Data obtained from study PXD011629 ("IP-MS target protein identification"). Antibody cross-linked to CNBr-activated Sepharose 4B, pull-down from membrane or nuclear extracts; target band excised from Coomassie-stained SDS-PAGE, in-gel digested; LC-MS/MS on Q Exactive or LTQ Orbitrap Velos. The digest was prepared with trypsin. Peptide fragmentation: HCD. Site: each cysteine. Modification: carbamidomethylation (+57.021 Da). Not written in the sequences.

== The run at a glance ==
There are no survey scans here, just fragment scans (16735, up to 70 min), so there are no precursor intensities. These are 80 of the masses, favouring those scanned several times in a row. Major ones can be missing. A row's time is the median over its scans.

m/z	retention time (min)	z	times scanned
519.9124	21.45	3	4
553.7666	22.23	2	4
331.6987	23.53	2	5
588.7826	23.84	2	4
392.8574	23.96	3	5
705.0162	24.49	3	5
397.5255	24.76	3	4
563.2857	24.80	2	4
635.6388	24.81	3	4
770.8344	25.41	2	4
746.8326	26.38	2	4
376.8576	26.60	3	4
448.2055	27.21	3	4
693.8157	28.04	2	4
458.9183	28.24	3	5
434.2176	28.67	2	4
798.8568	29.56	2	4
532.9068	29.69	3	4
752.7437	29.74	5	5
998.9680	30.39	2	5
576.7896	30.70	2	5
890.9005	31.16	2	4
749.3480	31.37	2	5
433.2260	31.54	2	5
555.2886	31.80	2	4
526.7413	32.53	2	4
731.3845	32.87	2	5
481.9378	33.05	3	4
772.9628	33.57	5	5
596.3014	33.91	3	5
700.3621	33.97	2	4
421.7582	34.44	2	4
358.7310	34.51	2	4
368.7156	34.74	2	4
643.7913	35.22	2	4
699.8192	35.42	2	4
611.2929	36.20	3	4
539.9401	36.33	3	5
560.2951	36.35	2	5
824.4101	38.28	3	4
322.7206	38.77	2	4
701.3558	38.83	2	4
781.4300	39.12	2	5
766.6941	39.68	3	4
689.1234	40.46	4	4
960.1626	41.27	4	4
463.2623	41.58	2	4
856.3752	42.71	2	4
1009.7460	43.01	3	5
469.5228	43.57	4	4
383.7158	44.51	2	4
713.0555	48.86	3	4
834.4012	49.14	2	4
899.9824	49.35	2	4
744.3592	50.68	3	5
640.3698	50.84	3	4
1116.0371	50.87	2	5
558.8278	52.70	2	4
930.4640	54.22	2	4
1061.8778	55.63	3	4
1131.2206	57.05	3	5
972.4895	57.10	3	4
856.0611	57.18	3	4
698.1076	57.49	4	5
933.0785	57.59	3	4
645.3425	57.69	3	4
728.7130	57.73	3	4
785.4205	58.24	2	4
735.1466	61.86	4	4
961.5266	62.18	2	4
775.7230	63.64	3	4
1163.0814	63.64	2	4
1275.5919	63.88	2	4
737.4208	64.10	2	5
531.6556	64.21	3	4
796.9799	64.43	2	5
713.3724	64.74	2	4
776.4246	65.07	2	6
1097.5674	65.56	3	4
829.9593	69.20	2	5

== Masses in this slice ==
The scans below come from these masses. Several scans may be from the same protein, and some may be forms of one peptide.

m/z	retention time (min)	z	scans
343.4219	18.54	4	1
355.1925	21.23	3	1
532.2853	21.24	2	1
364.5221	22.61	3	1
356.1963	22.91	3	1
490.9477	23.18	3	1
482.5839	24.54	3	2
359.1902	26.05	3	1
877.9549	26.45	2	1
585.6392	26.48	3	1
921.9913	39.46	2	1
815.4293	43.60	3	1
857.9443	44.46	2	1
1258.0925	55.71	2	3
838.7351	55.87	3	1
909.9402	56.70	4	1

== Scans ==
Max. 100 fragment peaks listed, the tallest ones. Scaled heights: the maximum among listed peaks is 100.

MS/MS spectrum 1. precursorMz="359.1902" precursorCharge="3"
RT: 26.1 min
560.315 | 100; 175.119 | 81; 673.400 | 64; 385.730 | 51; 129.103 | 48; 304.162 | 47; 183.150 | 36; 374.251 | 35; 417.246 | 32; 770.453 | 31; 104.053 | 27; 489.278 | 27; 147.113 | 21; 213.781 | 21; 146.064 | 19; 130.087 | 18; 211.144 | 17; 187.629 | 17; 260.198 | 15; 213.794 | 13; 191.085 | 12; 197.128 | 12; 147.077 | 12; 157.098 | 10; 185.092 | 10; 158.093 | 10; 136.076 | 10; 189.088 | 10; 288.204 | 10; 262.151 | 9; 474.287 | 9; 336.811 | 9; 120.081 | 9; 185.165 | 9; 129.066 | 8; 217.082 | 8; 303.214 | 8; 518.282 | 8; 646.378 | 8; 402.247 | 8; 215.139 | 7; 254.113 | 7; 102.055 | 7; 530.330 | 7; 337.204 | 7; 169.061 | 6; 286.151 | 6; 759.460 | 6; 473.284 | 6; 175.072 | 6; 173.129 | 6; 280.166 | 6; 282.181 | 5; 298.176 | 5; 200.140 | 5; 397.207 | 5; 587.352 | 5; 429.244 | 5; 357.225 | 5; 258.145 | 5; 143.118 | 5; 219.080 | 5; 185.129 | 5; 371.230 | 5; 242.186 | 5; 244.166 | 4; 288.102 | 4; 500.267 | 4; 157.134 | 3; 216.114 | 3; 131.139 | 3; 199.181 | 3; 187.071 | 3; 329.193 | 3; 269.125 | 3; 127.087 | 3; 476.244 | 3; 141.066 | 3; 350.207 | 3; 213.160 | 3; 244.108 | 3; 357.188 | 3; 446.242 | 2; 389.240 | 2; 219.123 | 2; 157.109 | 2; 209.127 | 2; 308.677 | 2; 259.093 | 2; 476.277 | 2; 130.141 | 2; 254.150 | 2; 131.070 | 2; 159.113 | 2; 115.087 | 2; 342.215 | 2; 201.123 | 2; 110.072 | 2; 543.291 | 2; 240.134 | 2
Interpreted peaks: y1 +R 175.119; y2 +K 303.214; y3 +A 374.251; y3++ 187.629; y4 +D 489.278; y5 +A 560.315; y6 +L 673.400; y6++ 337.204; y7 +P 770.453; y7++ 385.730; y8++ +S 429.244; b2 +MS 219.080; y1-H2O 157.109; y1-NH3 158.093; y3-NH3 357.225; y5-NH3 543.291; b3-H2O 288.102; a2 191.085; SS-CO internal 147.077; SP-CO internal 157.098; LA-CO internal 157.134; SS internal 175.072; PL-CO internal 183.150; SP internal 185.092; LA internal 185.129; AD internal 187.071; AK internal 200.140; PL internal 211.144; SPL-H2O internal 280.166; PLA internal 282.181; SPL internal 298.176; PLAD internal 397.207; immonium M 104.053
Best candidate: MSSPLADAKR (99%)
From: Nuclear pore complex protein Nup153 (NUP153, P49790, Homo sapiens)

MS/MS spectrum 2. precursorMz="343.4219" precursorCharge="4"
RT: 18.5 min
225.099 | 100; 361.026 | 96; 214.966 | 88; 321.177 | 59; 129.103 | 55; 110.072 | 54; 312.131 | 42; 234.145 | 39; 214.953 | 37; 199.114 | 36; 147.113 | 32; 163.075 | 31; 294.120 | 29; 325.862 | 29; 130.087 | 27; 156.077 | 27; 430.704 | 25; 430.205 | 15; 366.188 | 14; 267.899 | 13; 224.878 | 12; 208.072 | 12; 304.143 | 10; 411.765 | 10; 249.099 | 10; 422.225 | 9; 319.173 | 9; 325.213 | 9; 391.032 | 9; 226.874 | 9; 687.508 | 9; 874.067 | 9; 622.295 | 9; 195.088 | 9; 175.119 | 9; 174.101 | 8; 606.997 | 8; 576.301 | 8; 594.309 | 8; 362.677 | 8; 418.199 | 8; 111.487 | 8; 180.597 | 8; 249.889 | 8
Interpreted peaks: y1 +K 147.113; y2 +S 234.145; y3 +S 321.177; y4 +T 422.225; y6 +TA 594.309; y7++ +H 366.188; b2 +SH 225.099; b3 +S 312.131; y1-H2O 129.103; y1-NH3 130.087; y6-H2O 576.301; b3-H2O 294.120; b6-H2O 622.295; b8-H2O++ 430.704; immonium H 110.072
Best candidate: SHSLSQHTATSSK (99%)
From: Nuclear pore complex protein Nup153 (NUP153, P49790, Homo sapiens)

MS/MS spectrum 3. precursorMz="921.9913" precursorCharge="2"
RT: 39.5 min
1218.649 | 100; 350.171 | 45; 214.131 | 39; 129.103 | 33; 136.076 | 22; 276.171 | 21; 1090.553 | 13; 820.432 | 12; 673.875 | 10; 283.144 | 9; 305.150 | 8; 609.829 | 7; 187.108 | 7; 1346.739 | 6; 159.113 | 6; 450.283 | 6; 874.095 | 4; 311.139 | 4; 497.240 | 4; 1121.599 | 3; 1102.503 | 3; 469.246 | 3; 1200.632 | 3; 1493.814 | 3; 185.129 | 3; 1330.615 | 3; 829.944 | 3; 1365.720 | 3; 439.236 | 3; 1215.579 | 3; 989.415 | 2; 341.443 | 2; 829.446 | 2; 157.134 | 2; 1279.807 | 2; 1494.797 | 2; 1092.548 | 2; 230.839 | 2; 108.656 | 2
Interpreted peaks: y3 +FRK 450.283; y7 820.432; y10 +SLT 1121.599; y11 +P 1218.649; y11++ 609.829; y12 +K 1346.739; y12++ 673.875; y13 +F 1493.814; b2 +SV 187.108; b3 +Y 350.171; b4 +F 497.240; y1-H2O 129.103; y11-H2O 1200.632; a2 159.113; a4 469.246; FK internal 276.171; YF-CO internal 283.144; YF internal 311.139; YFK internal 439.236; immonium Y 136.076
Best candidate: SVYFKPSLTPSGEFRK (90%)
From: Nuclear pore complex protein Nup153 (NUP153, P49790, Homo sapiens)

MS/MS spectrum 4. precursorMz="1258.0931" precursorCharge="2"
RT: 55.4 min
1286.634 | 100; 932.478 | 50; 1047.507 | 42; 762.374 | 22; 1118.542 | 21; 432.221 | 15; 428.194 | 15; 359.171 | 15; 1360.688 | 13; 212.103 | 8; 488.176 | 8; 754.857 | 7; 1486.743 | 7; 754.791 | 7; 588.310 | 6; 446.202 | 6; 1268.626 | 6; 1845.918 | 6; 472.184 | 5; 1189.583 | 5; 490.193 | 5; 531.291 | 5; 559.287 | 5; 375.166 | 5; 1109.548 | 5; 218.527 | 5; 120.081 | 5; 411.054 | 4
Interpreted peaks: y6 432.221; y7 +V 531.291; y8 +G 588.310; y10 +SS 762.374; y12 +GL 932.478; y13 +N[+0.9840] 1047.507; y14 +A 1118.542; y15 +A 1189.583; y16 +P 1286.634; y18 +SL 1486.743; y16-H2O 1268.626; b5-H2O 490.193; PN internal 212.103; PNF internal 359.171; YPN internal 375.166; PNFS internal 446.202; PNFSL internal 559.287; immonium F 120.081
Best candidate: ESGFSYPNFSLPAAN[+0.9840]GLSSGVGGGGGK (90%)
From: Nuclear pore complex protein Nup153 (NUP153, P49790, Homo sapiens)

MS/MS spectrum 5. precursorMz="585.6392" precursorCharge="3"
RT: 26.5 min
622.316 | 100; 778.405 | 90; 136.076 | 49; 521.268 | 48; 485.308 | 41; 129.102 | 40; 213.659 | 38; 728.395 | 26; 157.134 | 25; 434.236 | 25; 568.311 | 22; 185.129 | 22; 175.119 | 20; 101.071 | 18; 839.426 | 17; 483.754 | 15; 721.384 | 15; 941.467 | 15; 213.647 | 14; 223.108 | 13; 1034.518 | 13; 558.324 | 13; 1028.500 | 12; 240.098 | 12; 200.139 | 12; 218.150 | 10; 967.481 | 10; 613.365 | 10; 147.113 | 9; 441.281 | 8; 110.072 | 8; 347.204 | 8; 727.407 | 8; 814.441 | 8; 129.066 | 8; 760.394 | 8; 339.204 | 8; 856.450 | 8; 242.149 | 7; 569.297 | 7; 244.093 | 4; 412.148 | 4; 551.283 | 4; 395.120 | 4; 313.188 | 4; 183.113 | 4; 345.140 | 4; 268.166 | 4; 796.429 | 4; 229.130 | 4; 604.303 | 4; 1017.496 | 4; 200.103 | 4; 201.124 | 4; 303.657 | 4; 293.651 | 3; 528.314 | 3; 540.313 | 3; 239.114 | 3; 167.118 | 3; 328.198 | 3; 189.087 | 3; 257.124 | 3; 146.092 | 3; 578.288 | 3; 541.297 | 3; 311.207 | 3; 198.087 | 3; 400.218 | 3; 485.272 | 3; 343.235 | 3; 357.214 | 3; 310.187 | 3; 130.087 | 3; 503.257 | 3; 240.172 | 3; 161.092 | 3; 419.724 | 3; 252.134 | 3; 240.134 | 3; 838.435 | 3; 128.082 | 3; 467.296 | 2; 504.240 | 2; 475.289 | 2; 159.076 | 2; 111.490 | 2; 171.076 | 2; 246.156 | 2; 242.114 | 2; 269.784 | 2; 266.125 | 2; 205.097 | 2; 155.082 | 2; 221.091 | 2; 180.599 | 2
Interpreted peaks: y1 +R 175.119; y2 +A 246.156; y3 +T 347.204; y4 +S 434.236; y5 +S 521.268; y6 +T 622.316; y7 +V 721.384; y8 +G 778.405; y9 +Y 941.467; y10 +S 1028.500; b2 +AK 200.139; b3 +Q 328.198; b4 +L 441.281; b5 +S 528.314; b7 +AQ 727.407; b8 +S 814.441; b10 +YG 1034.518; y2-NH3 229.130; y5-H2O 503.257; y5-NH3 504.240; y5-H2O++ 252.134; y6-H2O 604.303; y8-H2O 760.394; b2-NH3 183.113; b3-H2O 310.187; b8-H2O 796.429; b10-NH3 1017.496; SA internal 159.076; TS-CO internal 161.092; TS-H2O internal 171.076; TS internal 189.087; AQ internal 200.103; LS internal 201.124; YG internal 221.091; QL internal 242.149; QLSA internal 400.218; immonium Q 101.071; immonium Y 136.076
Best candidate: AKQLSAQSYGVTSSTAR (99%)
From: Nuclear pore complex protein Nup153 (NUP153, P49790, Homo sapiens)

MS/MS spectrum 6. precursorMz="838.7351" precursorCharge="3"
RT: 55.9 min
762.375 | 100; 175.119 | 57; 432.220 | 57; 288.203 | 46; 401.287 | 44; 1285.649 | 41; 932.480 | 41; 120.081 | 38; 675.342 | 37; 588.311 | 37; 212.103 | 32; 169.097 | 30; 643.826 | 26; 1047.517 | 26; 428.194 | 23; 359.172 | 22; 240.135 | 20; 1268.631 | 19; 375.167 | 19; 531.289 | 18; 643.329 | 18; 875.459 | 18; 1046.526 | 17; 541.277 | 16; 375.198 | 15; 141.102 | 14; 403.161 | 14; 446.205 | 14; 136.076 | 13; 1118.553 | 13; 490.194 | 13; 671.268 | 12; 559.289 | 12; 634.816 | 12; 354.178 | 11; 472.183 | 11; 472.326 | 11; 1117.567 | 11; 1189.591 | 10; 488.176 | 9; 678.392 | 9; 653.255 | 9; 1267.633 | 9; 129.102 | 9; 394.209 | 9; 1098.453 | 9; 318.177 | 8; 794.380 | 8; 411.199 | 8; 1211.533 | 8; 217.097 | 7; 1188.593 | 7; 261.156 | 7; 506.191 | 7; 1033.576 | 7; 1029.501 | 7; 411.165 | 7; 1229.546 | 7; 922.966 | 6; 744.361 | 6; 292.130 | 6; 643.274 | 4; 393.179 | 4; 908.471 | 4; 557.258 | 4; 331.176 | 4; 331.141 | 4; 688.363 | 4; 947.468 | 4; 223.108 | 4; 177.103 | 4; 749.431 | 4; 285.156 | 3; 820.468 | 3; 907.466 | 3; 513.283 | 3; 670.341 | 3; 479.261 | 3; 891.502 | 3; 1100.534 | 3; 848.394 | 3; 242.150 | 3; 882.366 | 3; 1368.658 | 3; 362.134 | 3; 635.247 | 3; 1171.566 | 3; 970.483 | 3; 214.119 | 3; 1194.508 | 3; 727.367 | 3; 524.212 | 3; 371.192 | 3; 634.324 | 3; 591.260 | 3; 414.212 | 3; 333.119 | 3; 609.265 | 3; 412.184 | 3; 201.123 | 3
Against scan 4, this peptide measures about 0.99 Da lighter. Recurring here: scan 4's y6, y7, y8, y10 and y12. Shifted by that mass: that scan's y13 to 1046.526, y14 to 1117.567, y15 to 1188.593, y16 to 1285.649.
Interpreted peaks: y3 +GGK 261.156; y4 +G 318.177; y5 +G 375.198; y6 +G 432.220; y7 +V 531.289; y8 +G 588.311; y9 +S 675.342; y10 +S 762.375; y11 +L 875.459; y12 +G 932.480; y13 +N 1046.526; y14 +A 1117.567; y14++ 559.289; y15 +A 1188.593; y16 +P 1285.649; y16++ 643.329; y23++ 1047.517; b6 671.268; b8 +PN 882.366; b11 +FSL 1229.546; y1-H2O 129.102; y10-H2O 744.361; y13-NH3 1029.501; y14-NH3 1100.534; y15-NH3 1171.566; y16-H2O 1267.633; y16-NH3 1268.631; y16-H2O++ 634.324; y16-NH3++ 634.816; b4-H2O 403.161; b5-H2O 490.194; b6-H2O 653.255; b10-H2O 1098.453; b11-H2O 1211.533; a6 643.274; PA-CO internal 141.102; PA internal 169.097; SL internal 201.123; PN internal 212.103; GVG internal 214.119; PAA internal 240.135; NGL internal 285.156; SGF internal 292.130; PAAN internal 354.178; PNF internal 359.172; YPN internal 375.167; PAANG internal 411.199; PNFS internal 446.205; immonium F 120.081; immonium Y 136.076; y16++ M+1 643.826; y15 M+1 1189.591
Best candidate: ESGFSYPNFSLPAANGLSSGVGGGGGK (99%)
From: Nuclear pore complex protein Nup153 (NUP153, P49790, Homo sapiens)

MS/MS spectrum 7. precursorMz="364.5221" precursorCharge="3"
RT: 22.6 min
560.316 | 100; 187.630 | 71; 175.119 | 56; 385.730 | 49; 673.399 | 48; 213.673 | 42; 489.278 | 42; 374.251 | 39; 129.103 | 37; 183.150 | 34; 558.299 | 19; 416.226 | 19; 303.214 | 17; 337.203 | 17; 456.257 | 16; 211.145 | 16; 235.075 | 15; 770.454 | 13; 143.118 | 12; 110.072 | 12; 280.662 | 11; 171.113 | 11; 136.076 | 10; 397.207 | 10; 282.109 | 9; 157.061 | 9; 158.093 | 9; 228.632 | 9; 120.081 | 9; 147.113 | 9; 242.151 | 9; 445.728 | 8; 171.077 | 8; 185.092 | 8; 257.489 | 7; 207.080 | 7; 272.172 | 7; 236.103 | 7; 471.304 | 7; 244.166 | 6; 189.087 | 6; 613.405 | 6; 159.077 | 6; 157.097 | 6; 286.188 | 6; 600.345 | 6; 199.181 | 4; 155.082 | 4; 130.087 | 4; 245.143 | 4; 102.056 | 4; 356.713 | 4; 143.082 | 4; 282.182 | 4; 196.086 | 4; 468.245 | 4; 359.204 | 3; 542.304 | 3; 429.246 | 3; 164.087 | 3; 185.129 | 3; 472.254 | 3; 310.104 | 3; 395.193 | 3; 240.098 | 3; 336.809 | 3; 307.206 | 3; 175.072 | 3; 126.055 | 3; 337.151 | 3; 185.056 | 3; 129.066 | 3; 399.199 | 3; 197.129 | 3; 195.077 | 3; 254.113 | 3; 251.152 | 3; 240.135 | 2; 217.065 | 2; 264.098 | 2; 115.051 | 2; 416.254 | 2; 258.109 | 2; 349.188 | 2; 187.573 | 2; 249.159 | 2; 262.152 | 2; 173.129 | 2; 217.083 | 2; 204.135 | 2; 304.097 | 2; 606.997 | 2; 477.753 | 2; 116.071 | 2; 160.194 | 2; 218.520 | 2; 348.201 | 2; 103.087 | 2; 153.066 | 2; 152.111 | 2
Relative to scan 1, this peptide measures about 16.00 Da heavier. The peaks in common include that scan's y3++, y4, y5, y6, y6++, y7, y7++ and y8++. Moved by the same mass: scan 1's b2 to 235.075.
Interpreted peaks: y1 +R 175.119; y2 +K 303.214; y2++ 152.111; y3 +A 374.251; y3++ 187.630; y4 +D 489.278; y4++ 245.143; y5 +A 560.316; y5++ 280.662; y6 +L 673.399; y6++ 337.203; y7 +P 770.454; y7++ 385.730; y7+++ 257.489; y8++ +S 429.246; b2 +M[+15.9949]S 235.075; y1-NH3 158.093; y2-NH3 286.188; y4-NH3 472.254; y5-H2O 542.304; b2-CH4SO 171.077; b2-H2O 217.065; b3-CH4SO 258.109; b3-H2O 304.097; b5-CH4SO 468.245; a2 207.080; SS-H2O internal 157.061; SP-CO internal 157.097; SS internal 175.072; PL-CO internal 183.150; SP internal 185.092; LA internal 185.129; PL internal 211.145; PLA internal 282.182; PLAD internal 397.207
Best candidate: M[+15.9949]SSPLADAKR (99%)
From: Nuclear pore complex protein Nup153 (NUP153, P49790, Homo sapiens)

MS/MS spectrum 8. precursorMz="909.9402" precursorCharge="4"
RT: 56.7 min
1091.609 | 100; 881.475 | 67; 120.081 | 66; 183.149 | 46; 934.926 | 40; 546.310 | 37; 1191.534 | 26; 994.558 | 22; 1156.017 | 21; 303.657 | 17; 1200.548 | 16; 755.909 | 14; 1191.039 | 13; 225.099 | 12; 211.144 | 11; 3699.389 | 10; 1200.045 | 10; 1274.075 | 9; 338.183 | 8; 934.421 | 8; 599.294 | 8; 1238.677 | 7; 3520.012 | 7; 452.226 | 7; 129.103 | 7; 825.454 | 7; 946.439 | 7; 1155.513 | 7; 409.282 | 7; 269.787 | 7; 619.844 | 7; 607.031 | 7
Interpreted peaks: y9 881.475; y10 +I 994.558; y11 +P 1091.609; y11++ 546.310; y12 +F 1238.677; y12++ 619.844; b2 +SH 225.099; b3 +L 338.183; b4 +N 452.226; b5 +F 599.294; b8 +SM[+15.9949]L 946.439; b16++ 934.926; b22++ 1200.045; y1-H2O 129.103; b21-H2O++ 1155.513; b21-NH3++ 1156.017; b22-H2O++ 1191.039; b22-NH3++ 1191.534; PI-CO internal 183.149; PI internal 211.144; immonium F 120.081; b22++ M+1 1200.548
Best candidate: SHLNFSM[+15.9949]LESPALHCQPSTSSAFPIGSSGFSLVK (90%)
From: Nuclear pore complex protein Nup153 (NUP153, P49790, Homo sapiens)

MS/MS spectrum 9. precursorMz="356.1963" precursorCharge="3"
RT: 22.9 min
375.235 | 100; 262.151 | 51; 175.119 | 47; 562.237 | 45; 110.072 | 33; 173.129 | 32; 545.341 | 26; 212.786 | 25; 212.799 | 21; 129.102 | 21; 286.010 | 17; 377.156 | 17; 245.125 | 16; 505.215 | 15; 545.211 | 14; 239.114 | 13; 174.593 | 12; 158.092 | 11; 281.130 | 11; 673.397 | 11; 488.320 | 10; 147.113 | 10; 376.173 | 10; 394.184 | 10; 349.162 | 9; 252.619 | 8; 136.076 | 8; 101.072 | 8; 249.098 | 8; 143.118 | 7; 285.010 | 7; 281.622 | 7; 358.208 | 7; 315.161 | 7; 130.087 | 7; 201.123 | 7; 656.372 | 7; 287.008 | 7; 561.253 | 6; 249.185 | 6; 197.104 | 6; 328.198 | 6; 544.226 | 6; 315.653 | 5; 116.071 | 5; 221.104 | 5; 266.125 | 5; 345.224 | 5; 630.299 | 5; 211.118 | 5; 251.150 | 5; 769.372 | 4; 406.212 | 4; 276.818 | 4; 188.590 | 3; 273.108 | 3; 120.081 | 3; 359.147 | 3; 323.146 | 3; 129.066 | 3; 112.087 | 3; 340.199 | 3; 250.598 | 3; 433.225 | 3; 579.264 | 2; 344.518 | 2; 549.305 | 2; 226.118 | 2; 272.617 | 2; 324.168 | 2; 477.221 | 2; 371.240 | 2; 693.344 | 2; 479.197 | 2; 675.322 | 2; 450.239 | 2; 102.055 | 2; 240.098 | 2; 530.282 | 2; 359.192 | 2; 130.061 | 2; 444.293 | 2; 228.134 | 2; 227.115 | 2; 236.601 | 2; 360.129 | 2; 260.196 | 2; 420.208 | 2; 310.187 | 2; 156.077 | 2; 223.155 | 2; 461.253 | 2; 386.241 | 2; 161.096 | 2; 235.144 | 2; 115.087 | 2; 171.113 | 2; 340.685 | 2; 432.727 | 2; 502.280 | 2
Interpreted peaks: y1 +R 175.119; y2 +S 262.151; y3 +L 375.235; y4 +I 488.320; y5 +G 545.341; y6 +Q 673.397; b3 +QQH 394.184; b5 +QG 579.264; y1-NH3 158.092; y2-NH3 245.125; y3-NH3 358.208; y6-NH3 656.372; y6-H2O++ 328.198; y8-NH3++ 461.253; b2-H2O 239.114; b2-NH3 240.098; b3-H2O 376.173; b3-NH3 377.156; b3-H2O++ 188.590; b4-NH3 505.215; b4-H2O++ 252.619; b5-H2O 561.253; b5-NH3 562.237; b5-H2O++ 281.130; b5-NH3++ 281.622; b6-NH3 675.322; a1 101.072; GI-CO internal 143.118; GI internal 171.113; LS-CO internal 173.129; LS internal 201.123; QH internal 266.125; HQG internal 323.146; immonium H 110.072; immonium R-NH3 112.087
Best candidate: QQHQGILSR (99%)
From: Nuclear pore complex protein Nup153 (NUP153, P49790, Homo sapiens)

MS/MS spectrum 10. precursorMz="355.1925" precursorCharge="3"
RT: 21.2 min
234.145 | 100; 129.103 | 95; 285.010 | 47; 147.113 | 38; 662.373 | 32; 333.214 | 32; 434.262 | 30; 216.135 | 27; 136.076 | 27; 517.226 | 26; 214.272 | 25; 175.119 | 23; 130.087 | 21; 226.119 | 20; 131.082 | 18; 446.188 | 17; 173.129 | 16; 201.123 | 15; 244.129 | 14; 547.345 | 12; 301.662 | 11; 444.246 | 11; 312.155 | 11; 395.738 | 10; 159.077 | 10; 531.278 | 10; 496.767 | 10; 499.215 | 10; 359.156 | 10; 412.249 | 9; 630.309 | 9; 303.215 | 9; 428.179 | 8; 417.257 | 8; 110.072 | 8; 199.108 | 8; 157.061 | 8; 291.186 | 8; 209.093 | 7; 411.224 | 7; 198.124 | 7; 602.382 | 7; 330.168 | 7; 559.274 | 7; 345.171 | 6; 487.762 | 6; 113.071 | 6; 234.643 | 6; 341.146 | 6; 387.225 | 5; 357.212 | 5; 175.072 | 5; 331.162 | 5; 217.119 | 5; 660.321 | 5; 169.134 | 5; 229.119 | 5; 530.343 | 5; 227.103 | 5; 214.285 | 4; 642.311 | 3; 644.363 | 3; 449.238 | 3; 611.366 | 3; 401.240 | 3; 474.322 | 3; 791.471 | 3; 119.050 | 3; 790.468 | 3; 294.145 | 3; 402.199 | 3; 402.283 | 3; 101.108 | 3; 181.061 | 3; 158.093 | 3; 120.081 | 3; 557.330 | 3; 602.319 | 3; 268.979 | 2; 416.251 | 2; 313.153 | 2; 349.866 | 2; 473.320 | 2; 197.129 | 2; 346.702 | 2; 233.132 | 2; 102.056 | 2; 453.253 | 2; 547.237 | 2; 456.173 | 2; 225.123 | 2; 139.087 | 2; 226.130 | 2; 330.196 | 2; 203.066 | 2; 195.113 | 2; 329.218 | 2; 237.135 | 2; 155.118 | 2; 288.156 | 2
Interpreted peaks: y1 +K 147.113; y2 +S 234.145; y3 +V 333.214; y4 +T 434.262; y5 +I 547.345; y6 +D 662.373; y7 +K 790.468; y7++ 395.738; y8++ +D 453.253; y9++ +S 496.767; b2 +AS 159.077; b4 +DK 402.199; b5 +D 517.226; b6 +I 630.309; y1-H2O 129.103; y1-NH3 130.087; y2-H2O 216.135; y2-NH3 217.119; y4-H2O 416.251; y6-H2O 644.363; y7-NH3++ 387.225; y8-H2O++ 444.246; y9-H2O++ 487.762; b5-H2O 499.215; a2 131.082; a6 602.319; TV-CO internal 173.129; SD-CO internal 175.072; TV internal 201.123; SD internal 203.066; DI internal 229.119; DK internal 244.129; TVS internal 288.156; DIT-H2O internal 312.155; SDK-H2O internal 313.153; DIT internal 330.168; SDK internal 331.162; KDI internal 357.212; DKD internal 359.156; ITVS internal 401.240; SDKD internal 446.188; immonium K 101.108
Best candidate: ASDKDITVSK (99%)
From: Nuclear pore complex protein Nup153 (NUP153, P49790, Homo sapiens)

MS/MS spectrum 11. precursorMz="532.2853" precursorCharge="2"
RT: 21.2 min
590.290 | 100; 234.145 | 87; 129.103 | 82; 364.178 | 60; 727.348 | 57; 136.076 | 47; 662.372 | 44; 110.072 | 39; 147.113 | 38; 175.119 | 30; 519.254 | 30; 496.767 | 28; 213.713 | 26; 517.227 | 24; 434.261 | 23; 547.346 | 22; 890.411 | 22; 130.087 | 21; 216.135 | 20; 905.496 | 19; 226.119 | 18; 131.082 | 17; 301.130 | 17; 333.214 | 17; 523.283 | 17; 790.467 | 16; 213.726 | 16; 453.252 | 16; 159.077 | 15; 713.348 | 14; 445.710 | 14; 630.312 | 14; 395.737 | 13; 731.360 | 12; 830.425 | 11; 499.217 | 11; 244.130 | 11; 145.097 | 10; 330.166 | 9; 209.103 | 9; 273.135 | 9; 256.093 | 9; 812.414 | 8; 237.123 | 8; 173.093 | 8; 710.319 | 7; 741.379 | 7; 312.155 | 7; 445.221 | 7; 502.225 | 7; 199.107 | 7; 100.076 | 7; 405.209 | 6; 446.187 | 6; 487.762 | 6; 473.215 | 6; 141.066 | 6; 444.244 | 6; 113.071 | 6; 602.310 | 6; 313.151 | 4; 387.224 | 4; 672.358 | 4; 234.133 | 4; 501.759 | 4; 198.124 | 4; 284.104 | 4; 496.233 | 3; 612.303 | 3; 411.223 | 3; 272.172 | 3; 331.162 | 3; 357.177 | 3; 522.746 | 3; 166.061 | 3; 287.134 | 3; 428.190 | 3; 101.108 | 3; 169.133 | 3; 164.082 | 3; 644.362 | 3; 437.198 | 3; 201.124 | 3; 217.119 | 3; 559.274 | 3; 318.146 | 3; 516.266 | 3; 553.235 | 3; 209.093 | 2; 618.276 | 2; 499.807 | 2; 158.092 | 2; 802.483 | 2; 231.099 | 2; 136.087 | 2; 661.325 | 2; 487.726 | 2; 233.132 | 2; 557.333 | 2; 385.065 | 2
Same neutral mass as scan 10, in a different charge state and at about the same time. The peaks in common include scan 10's y3, y4, y5, y6, y7, y7++, y8++ and y9++.
Interpreted peaks: y1 +K 147.113; y2 +S 234.145; y3 +V 333.214; y4 +T 434.261; y5 +I 547.346; y6 +D 662.372; y7 +K 790.467; y7++ 395.737; y8 +D 905.496; y8++ 453.252; y9++ +S 496.767; b2 +AS 159.077; b5 +DKD 517.227; b6 +I 630.312; b7 +T 731.360; b8 +V 830.425; y1-H2O 129.103; y1-NH3 130.087; y2-H2O 216.135; y2-NH3 217.119; y6-H2O 644.362; y7-NH3++ 387.224; y8-H2O++ 444.244; y9-H2O++ 487.762; b2-H2O 141.066; b3-H2O 256.093; b5-H2O 499.217; b6-H2O 612.303; b7-H2O 713.348; b7-H2O++ 357.177; b8-H2O 812.414; a2 131.082; p-H2O++ 523.283; TV internal 201.124; DK internal 244.130; DIT-H2O internal 312.155; SDK-H2O internal 313.151; DIT internal 330.166; SDK internal 331.162; SDKD internal 446.187; immonium K 101.108
Best candidate: ASDKDITVSK (99%)
From: Nuclear pore complex protein Nup153 (NUP153, P49790, Homo sapiens)

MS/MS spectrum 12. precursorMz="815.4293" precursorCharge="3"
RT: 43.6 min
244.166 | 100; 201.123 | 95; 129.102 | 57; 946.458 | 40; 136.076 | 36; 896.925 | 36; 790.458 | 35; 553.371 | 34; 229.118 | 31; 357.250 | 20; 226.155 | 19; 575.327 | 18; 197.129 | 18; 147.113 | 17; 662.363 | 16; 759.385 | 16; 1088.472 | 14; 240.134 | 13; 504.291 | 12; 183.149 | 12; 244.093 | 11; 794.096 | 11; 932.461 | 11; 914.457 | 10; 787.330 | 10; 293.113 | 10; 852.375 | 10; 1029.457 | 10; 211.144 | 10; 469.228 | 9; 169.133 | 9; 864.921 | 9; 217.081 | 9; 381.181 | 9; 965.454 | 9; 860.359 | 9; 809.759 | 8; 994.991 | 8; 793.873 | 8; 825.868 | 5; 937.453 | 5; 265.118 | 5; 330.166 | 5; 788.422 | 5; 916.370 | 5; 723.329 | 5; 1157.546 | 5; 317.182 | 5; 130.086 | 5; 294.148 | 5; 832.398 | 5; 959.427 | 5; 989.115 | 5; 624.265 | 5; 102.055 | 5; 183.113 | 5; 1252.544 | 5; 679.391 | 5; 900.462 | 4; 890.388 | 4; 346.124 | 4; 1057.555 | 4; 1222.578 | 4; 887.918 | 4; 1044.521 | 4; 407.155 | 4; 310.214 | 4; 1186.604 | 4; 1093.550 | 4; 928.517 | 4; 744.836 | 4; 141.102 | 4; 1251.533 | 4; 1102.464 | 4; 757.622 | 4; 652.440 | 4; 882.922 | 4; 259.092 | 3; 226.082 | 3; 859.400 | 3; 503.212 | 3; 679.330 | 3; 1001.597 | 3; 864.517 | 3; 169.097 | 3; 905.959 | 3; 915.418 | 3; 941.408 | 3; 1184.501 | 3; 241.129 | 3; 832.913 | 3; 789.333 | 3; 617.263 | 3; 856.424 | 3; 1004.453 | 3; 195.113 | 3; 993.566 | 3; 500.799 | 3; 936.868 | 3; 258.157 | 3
Interpreted peaks: y1 +K 147.113; y2 +P 244.166; y3 +L 357.250; y5 +PV 553.371; y6 +V 652.440; y8 +M[+15.9949]E 928.517; y9 +E 1057.555; y10 +E 1186.604; b2 +TR 258.157; b4 +FV 504.291; b5 +A 575.327; b6 +S 662.363; b7 +K 790.458; b9++ +PL 500.799; b14++ 832.398; b15++ +E 896.925; b16++ +V 946.458; b17++ +P 994.991; b18++ +V 1044.521; y1-H2O 129.102; y1-NH3 130.086; y2-H2O 226.155; y8-CH4SO 864.517; y9-CH4SO 993.566; b2-NH3 241.129; b15-H2O++ 887.918; b16-H2O++ 937.453; p-CH4SO+++ 794.096; p-NH3+++ 809.759; PVL internal 310.214; PLEE internal 469.228; immonium E 102.055
Best candidate: TRFVASKPLEEEEM[+15.9949]EVPVLPK (99%)
From: Nuclear pore complex protein Nup153 (NUP153, P49790, Homo sapiens)
Probably co-isolated: DLTDEEKQEYLNEYEAEKIEYNESM[+15.9949]K (4+, m/z 814.86): b2 229.118; y2 294.148; b3 330.166; y3 381.181; y5 624.265; y6 787.330; y7 916.370; b8 959.427; y8 1029.457; b9 1088.472; y9 1157.546; b10 1251.533

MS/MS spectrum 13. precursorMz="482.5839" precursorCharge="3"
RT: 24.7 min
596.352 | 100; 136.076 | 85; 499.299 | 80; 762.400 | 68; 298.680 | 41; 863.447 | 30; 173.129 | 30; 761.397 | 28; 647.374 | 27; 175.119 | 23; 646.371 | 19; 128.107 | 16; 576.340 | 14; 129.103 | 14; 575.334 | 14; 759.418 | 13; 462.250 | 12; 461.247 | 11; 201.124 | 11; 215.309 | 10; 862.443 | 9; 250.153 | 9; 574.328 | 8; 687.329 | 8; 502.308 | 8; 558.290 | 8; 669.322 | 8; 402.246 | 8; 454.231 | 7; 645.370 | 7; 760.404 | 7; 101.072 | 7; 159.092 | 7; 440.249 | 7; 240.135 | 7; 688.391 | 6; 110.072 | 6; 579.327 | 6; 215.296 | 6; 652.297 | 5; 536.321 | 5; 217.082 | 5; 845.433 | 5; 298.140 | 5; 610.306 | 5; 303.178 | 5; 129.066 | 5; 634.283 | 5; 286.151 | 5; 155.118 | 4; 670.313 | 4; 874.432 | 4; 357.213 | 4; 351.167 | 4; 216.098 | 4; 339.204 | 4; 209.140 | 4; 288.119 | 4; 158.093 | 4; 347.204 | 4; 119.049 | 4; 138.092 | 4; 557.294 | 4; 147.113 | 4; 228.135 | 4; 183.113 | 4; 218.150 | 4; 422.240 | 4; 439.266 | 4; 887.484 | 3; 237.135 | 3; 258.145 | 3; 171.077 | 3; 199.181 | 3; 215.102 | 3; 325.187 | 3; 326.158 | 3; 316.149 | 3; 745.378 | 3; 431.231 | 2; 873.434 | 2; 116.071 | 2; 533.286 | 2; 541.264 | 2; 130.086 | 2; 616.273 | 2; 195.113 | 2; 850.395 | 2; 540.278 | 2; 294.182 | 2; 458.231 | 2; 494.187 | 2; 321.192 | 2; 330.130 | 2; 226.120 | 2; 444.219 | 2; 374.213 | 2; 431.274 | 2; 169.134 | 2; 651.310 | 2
Interpreted peaks: y1 +R 175.119; y2 +Q 303.178; y3 +V 402.246; y4 +P 499.299; y4++ 250.153; y5 +P 596.352; y5++ 298.680; y6 +Y 759.418; b2 +EK 258.145; b3 +V 357.213; b6 +DSQ 687.329; b7 +Y 850.395; y1-NH3 158.093; y2-NH3 286.151; y5-NH3 579.327; b2-H2O 240.135; b3-H2O 339.204; b4-H2O 454.231; b5-H2O 541.264; b6-H2O 669.322; PP internal 195.113; VD internal 215.102; SQ internal 216.098; VQ internal 228.135; PPV internal 294.182; PVQ internal 325.187; PPVQ internal 422.240; DSQY internal 494.187; immonium Q 101.072; immonium Y 136.076
Best candidate: EKVDSQYPPVQR (99%)
From: Nuclear pore complex protein Nup153 (NUP153, P49790, Homo sapiens)

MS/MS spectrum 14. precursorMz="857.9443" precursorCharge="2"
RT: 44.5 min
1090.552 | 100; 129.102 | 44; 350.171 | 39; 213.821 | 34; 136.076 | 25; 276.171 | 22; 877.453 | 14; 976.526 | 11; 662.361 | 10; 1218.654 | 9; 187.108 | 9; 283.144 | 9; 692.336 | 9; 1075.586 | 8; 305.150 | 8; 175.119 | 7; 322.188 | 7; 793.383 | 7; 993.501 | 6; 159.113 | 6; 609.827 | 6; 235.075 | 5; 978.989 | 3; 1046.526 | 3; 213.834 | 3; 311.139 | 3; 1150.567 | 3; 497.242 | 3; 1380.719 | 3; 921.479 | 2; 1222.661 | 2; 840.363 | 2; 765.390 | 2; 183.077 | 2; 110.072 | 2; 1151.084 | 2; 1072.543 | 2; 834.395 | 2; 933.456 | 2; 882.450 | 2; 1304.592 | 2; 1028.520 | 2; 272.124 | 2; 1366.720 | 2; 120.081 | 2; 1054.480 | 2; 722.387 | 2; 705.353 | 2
Against scan 3, the neutral mass is about 128.09 Da lighter. The peaks in common include that scan's b2, b3 and b4. Moved by the same mass: that scan's y3 to 322.188 (y2 here), y7 to 692.336 (y6 here), y10 to 993.501 (y9 here), y11 to 1090.552 (y10 here), y12 to 1218.654 (y11 here).
Interpreted peaks: y1 +R 175.119; y2 +F 322.188; y6 692.336; y7 +T 793.383; y9 +SL 993.501; y10 +P 1090.552; y11 +K 1218.654; y11++ 609.827; b2 +SV 187.108; b3 +Y 350.171; b4 +F 497.242; b6 +KP 722.387; y10-H2O 1072.543; a2 159.113; FK internal 276.171; YF-CO internal 283.144; YF internal 311.139; immonium F 120.081; immonium Y 136.076
Best candidate: SVYFKPSLTPSGEFR (99%)
From: Nuclear pore complex protein Nup153 (NUP153, P49790, Homo sapiens)

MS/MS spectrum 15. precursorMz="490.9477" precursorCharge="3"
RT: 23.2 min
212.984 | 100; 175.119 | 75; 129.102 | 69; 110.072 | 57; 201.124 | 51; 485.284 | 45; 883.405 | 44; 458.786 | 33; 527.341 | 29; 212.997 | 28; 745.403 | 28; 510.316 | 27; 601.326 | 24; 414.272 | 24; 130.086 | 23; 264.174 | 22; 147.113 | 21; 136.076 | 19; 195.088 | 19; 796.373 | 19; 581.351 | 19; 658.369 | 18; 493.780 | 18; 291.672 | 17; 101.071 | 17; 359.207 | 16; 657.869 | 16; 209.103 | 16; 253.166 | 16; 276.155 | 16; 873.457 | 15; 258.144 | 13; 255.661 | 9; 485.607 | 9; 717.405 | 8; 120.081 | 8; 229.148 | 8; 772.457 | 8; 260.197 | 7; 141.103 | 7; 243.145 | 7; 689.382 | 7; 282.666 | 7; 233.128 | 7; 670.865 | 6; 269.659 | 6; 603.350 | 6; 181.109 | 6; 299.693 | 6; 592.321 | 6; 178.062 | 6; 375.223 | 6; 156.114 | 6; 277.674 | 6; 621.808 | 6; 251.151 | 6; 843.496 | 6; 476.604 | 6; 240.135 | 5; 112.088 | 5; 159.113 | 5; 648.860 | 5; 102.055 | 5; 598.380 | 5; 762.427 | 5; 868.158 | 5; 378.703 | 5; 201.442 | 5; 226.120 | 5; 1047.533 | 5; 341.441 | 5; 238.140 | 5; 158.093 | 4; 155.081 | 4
Interpreted peaks: y1 +R 175.119; y4 +PVR 527.341; y4++ 264.174; y5 +A 598.380; y5++ 299.693; y8++ +PYQ 493.780; y10++ +NT 601.326; b4 485.284; b4++ 243.145; b5++ +P 291.672; b6 +Y 745.403; b7 +Q 873.457; b11++ 648.860; y1-NH3 158.093; y4-NH3 510.316; y4-NH3++ 255.661; y5-NH3 581.351; y10-H2O++ 592.321; y11-NH3++ 670.865; b2-NH3 253.166; b5-H2O++ 282.666; a6 717.405; immonium Q 101.071; immonium R-NH3 112.088; immonium Y 136.076
Best candidate: LRNTPYQAPVRR (99%)
From: Nuclear pore complex protein Nup153 (NUP153, P49790, Homo sapiens)

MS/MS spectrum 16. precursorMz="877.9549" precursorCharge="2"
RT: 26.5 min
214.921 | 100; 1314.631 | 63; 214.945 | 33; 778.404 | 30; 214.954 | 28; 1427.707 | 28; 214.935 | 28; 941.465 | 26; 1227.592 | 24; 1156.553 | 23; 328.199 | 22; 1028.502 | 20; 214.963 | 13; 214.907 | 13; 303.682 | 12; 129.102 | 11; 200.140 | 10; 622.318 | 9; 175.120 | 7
Same neutral mass as scan 5, at another charge and at about the same time. Shared peaks include scan 5's b2, b3, y1, y6, y8, y9 and y10.
Interpreted peaks: y1 +R 175.120; y6 622.318; y8 +GV 778.404; y9 +Y 941.465; y10 +S 1028.502; y11 +Q 1156.553; y12 +A 1227.592; y13 +S 1314.631; y14 +L 1427.707; b2 +AK 200.140; b3 +Q 328.199
Best candidate: AKQLSAQSYGVTSSTAR (99%)
From: Nuclear pore complex protein Nup153 (NUP153, P49790, Homo sapiens)

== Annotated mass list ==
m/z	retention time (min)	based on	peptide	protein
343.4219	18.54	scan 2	SHSLSQHTATSSK	NUP153
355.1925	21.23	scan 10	ASDKDITVSK	NUP153
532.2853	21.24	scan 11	ASDKDITVSK	NUP153
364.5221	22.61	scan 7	M[+15.9949]SSPLADAKR	NUP153
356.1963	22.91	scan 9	QQHQGILSR	NUP153
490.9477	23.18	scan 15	LRNTPYQAPVRR	NUP153
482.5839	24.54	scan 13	EKVDSQYPPVQR	NUP153
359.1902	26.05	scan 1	MSSPLADAKR	NUP153
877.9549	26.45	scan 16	AKQLSAQSYGVTSSTAR	NUP153
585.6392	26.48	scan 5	AKQLSAQSYGVTSSTAR	NUP153
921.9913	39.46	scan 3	SVYFKPSLTPSGEFRK	NUP153
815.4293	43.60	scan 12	TRFVASKPLEEEEM[+15.9949]EVPVLPK	NUP153
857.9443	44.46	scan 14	SVYFKPSLTPSGEFR	NUP153
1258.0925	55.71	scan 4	ESGFSYPNFSLPAAN[+0.9840]GLSSGVGGGGGK	NUP153
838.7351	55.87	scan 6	ESGFSYPNFSLPAANGLSSGVGGGGGK	NUP153
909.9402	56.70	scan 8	SHLNFSM[+15.9949]LESPALHCQPSTSSAFPIGSSGFSLVK	NUP153

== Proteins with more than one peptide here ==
- Scans 1, 2, 3, 4, 5, 6, 7, 8, 9, 10, 11, 12, 13, 14, 15 and 16: 12 peptides of Nuclear pore complex protein Nup153 (NUP153, P49790, Homo sapiens). These scans cover residues 34-42, 134-167, 191-200, 215-227, 278-289, 293-309, 318-327, 355-366, 380-395, 422-448 and 454-474 of its 1475 residues.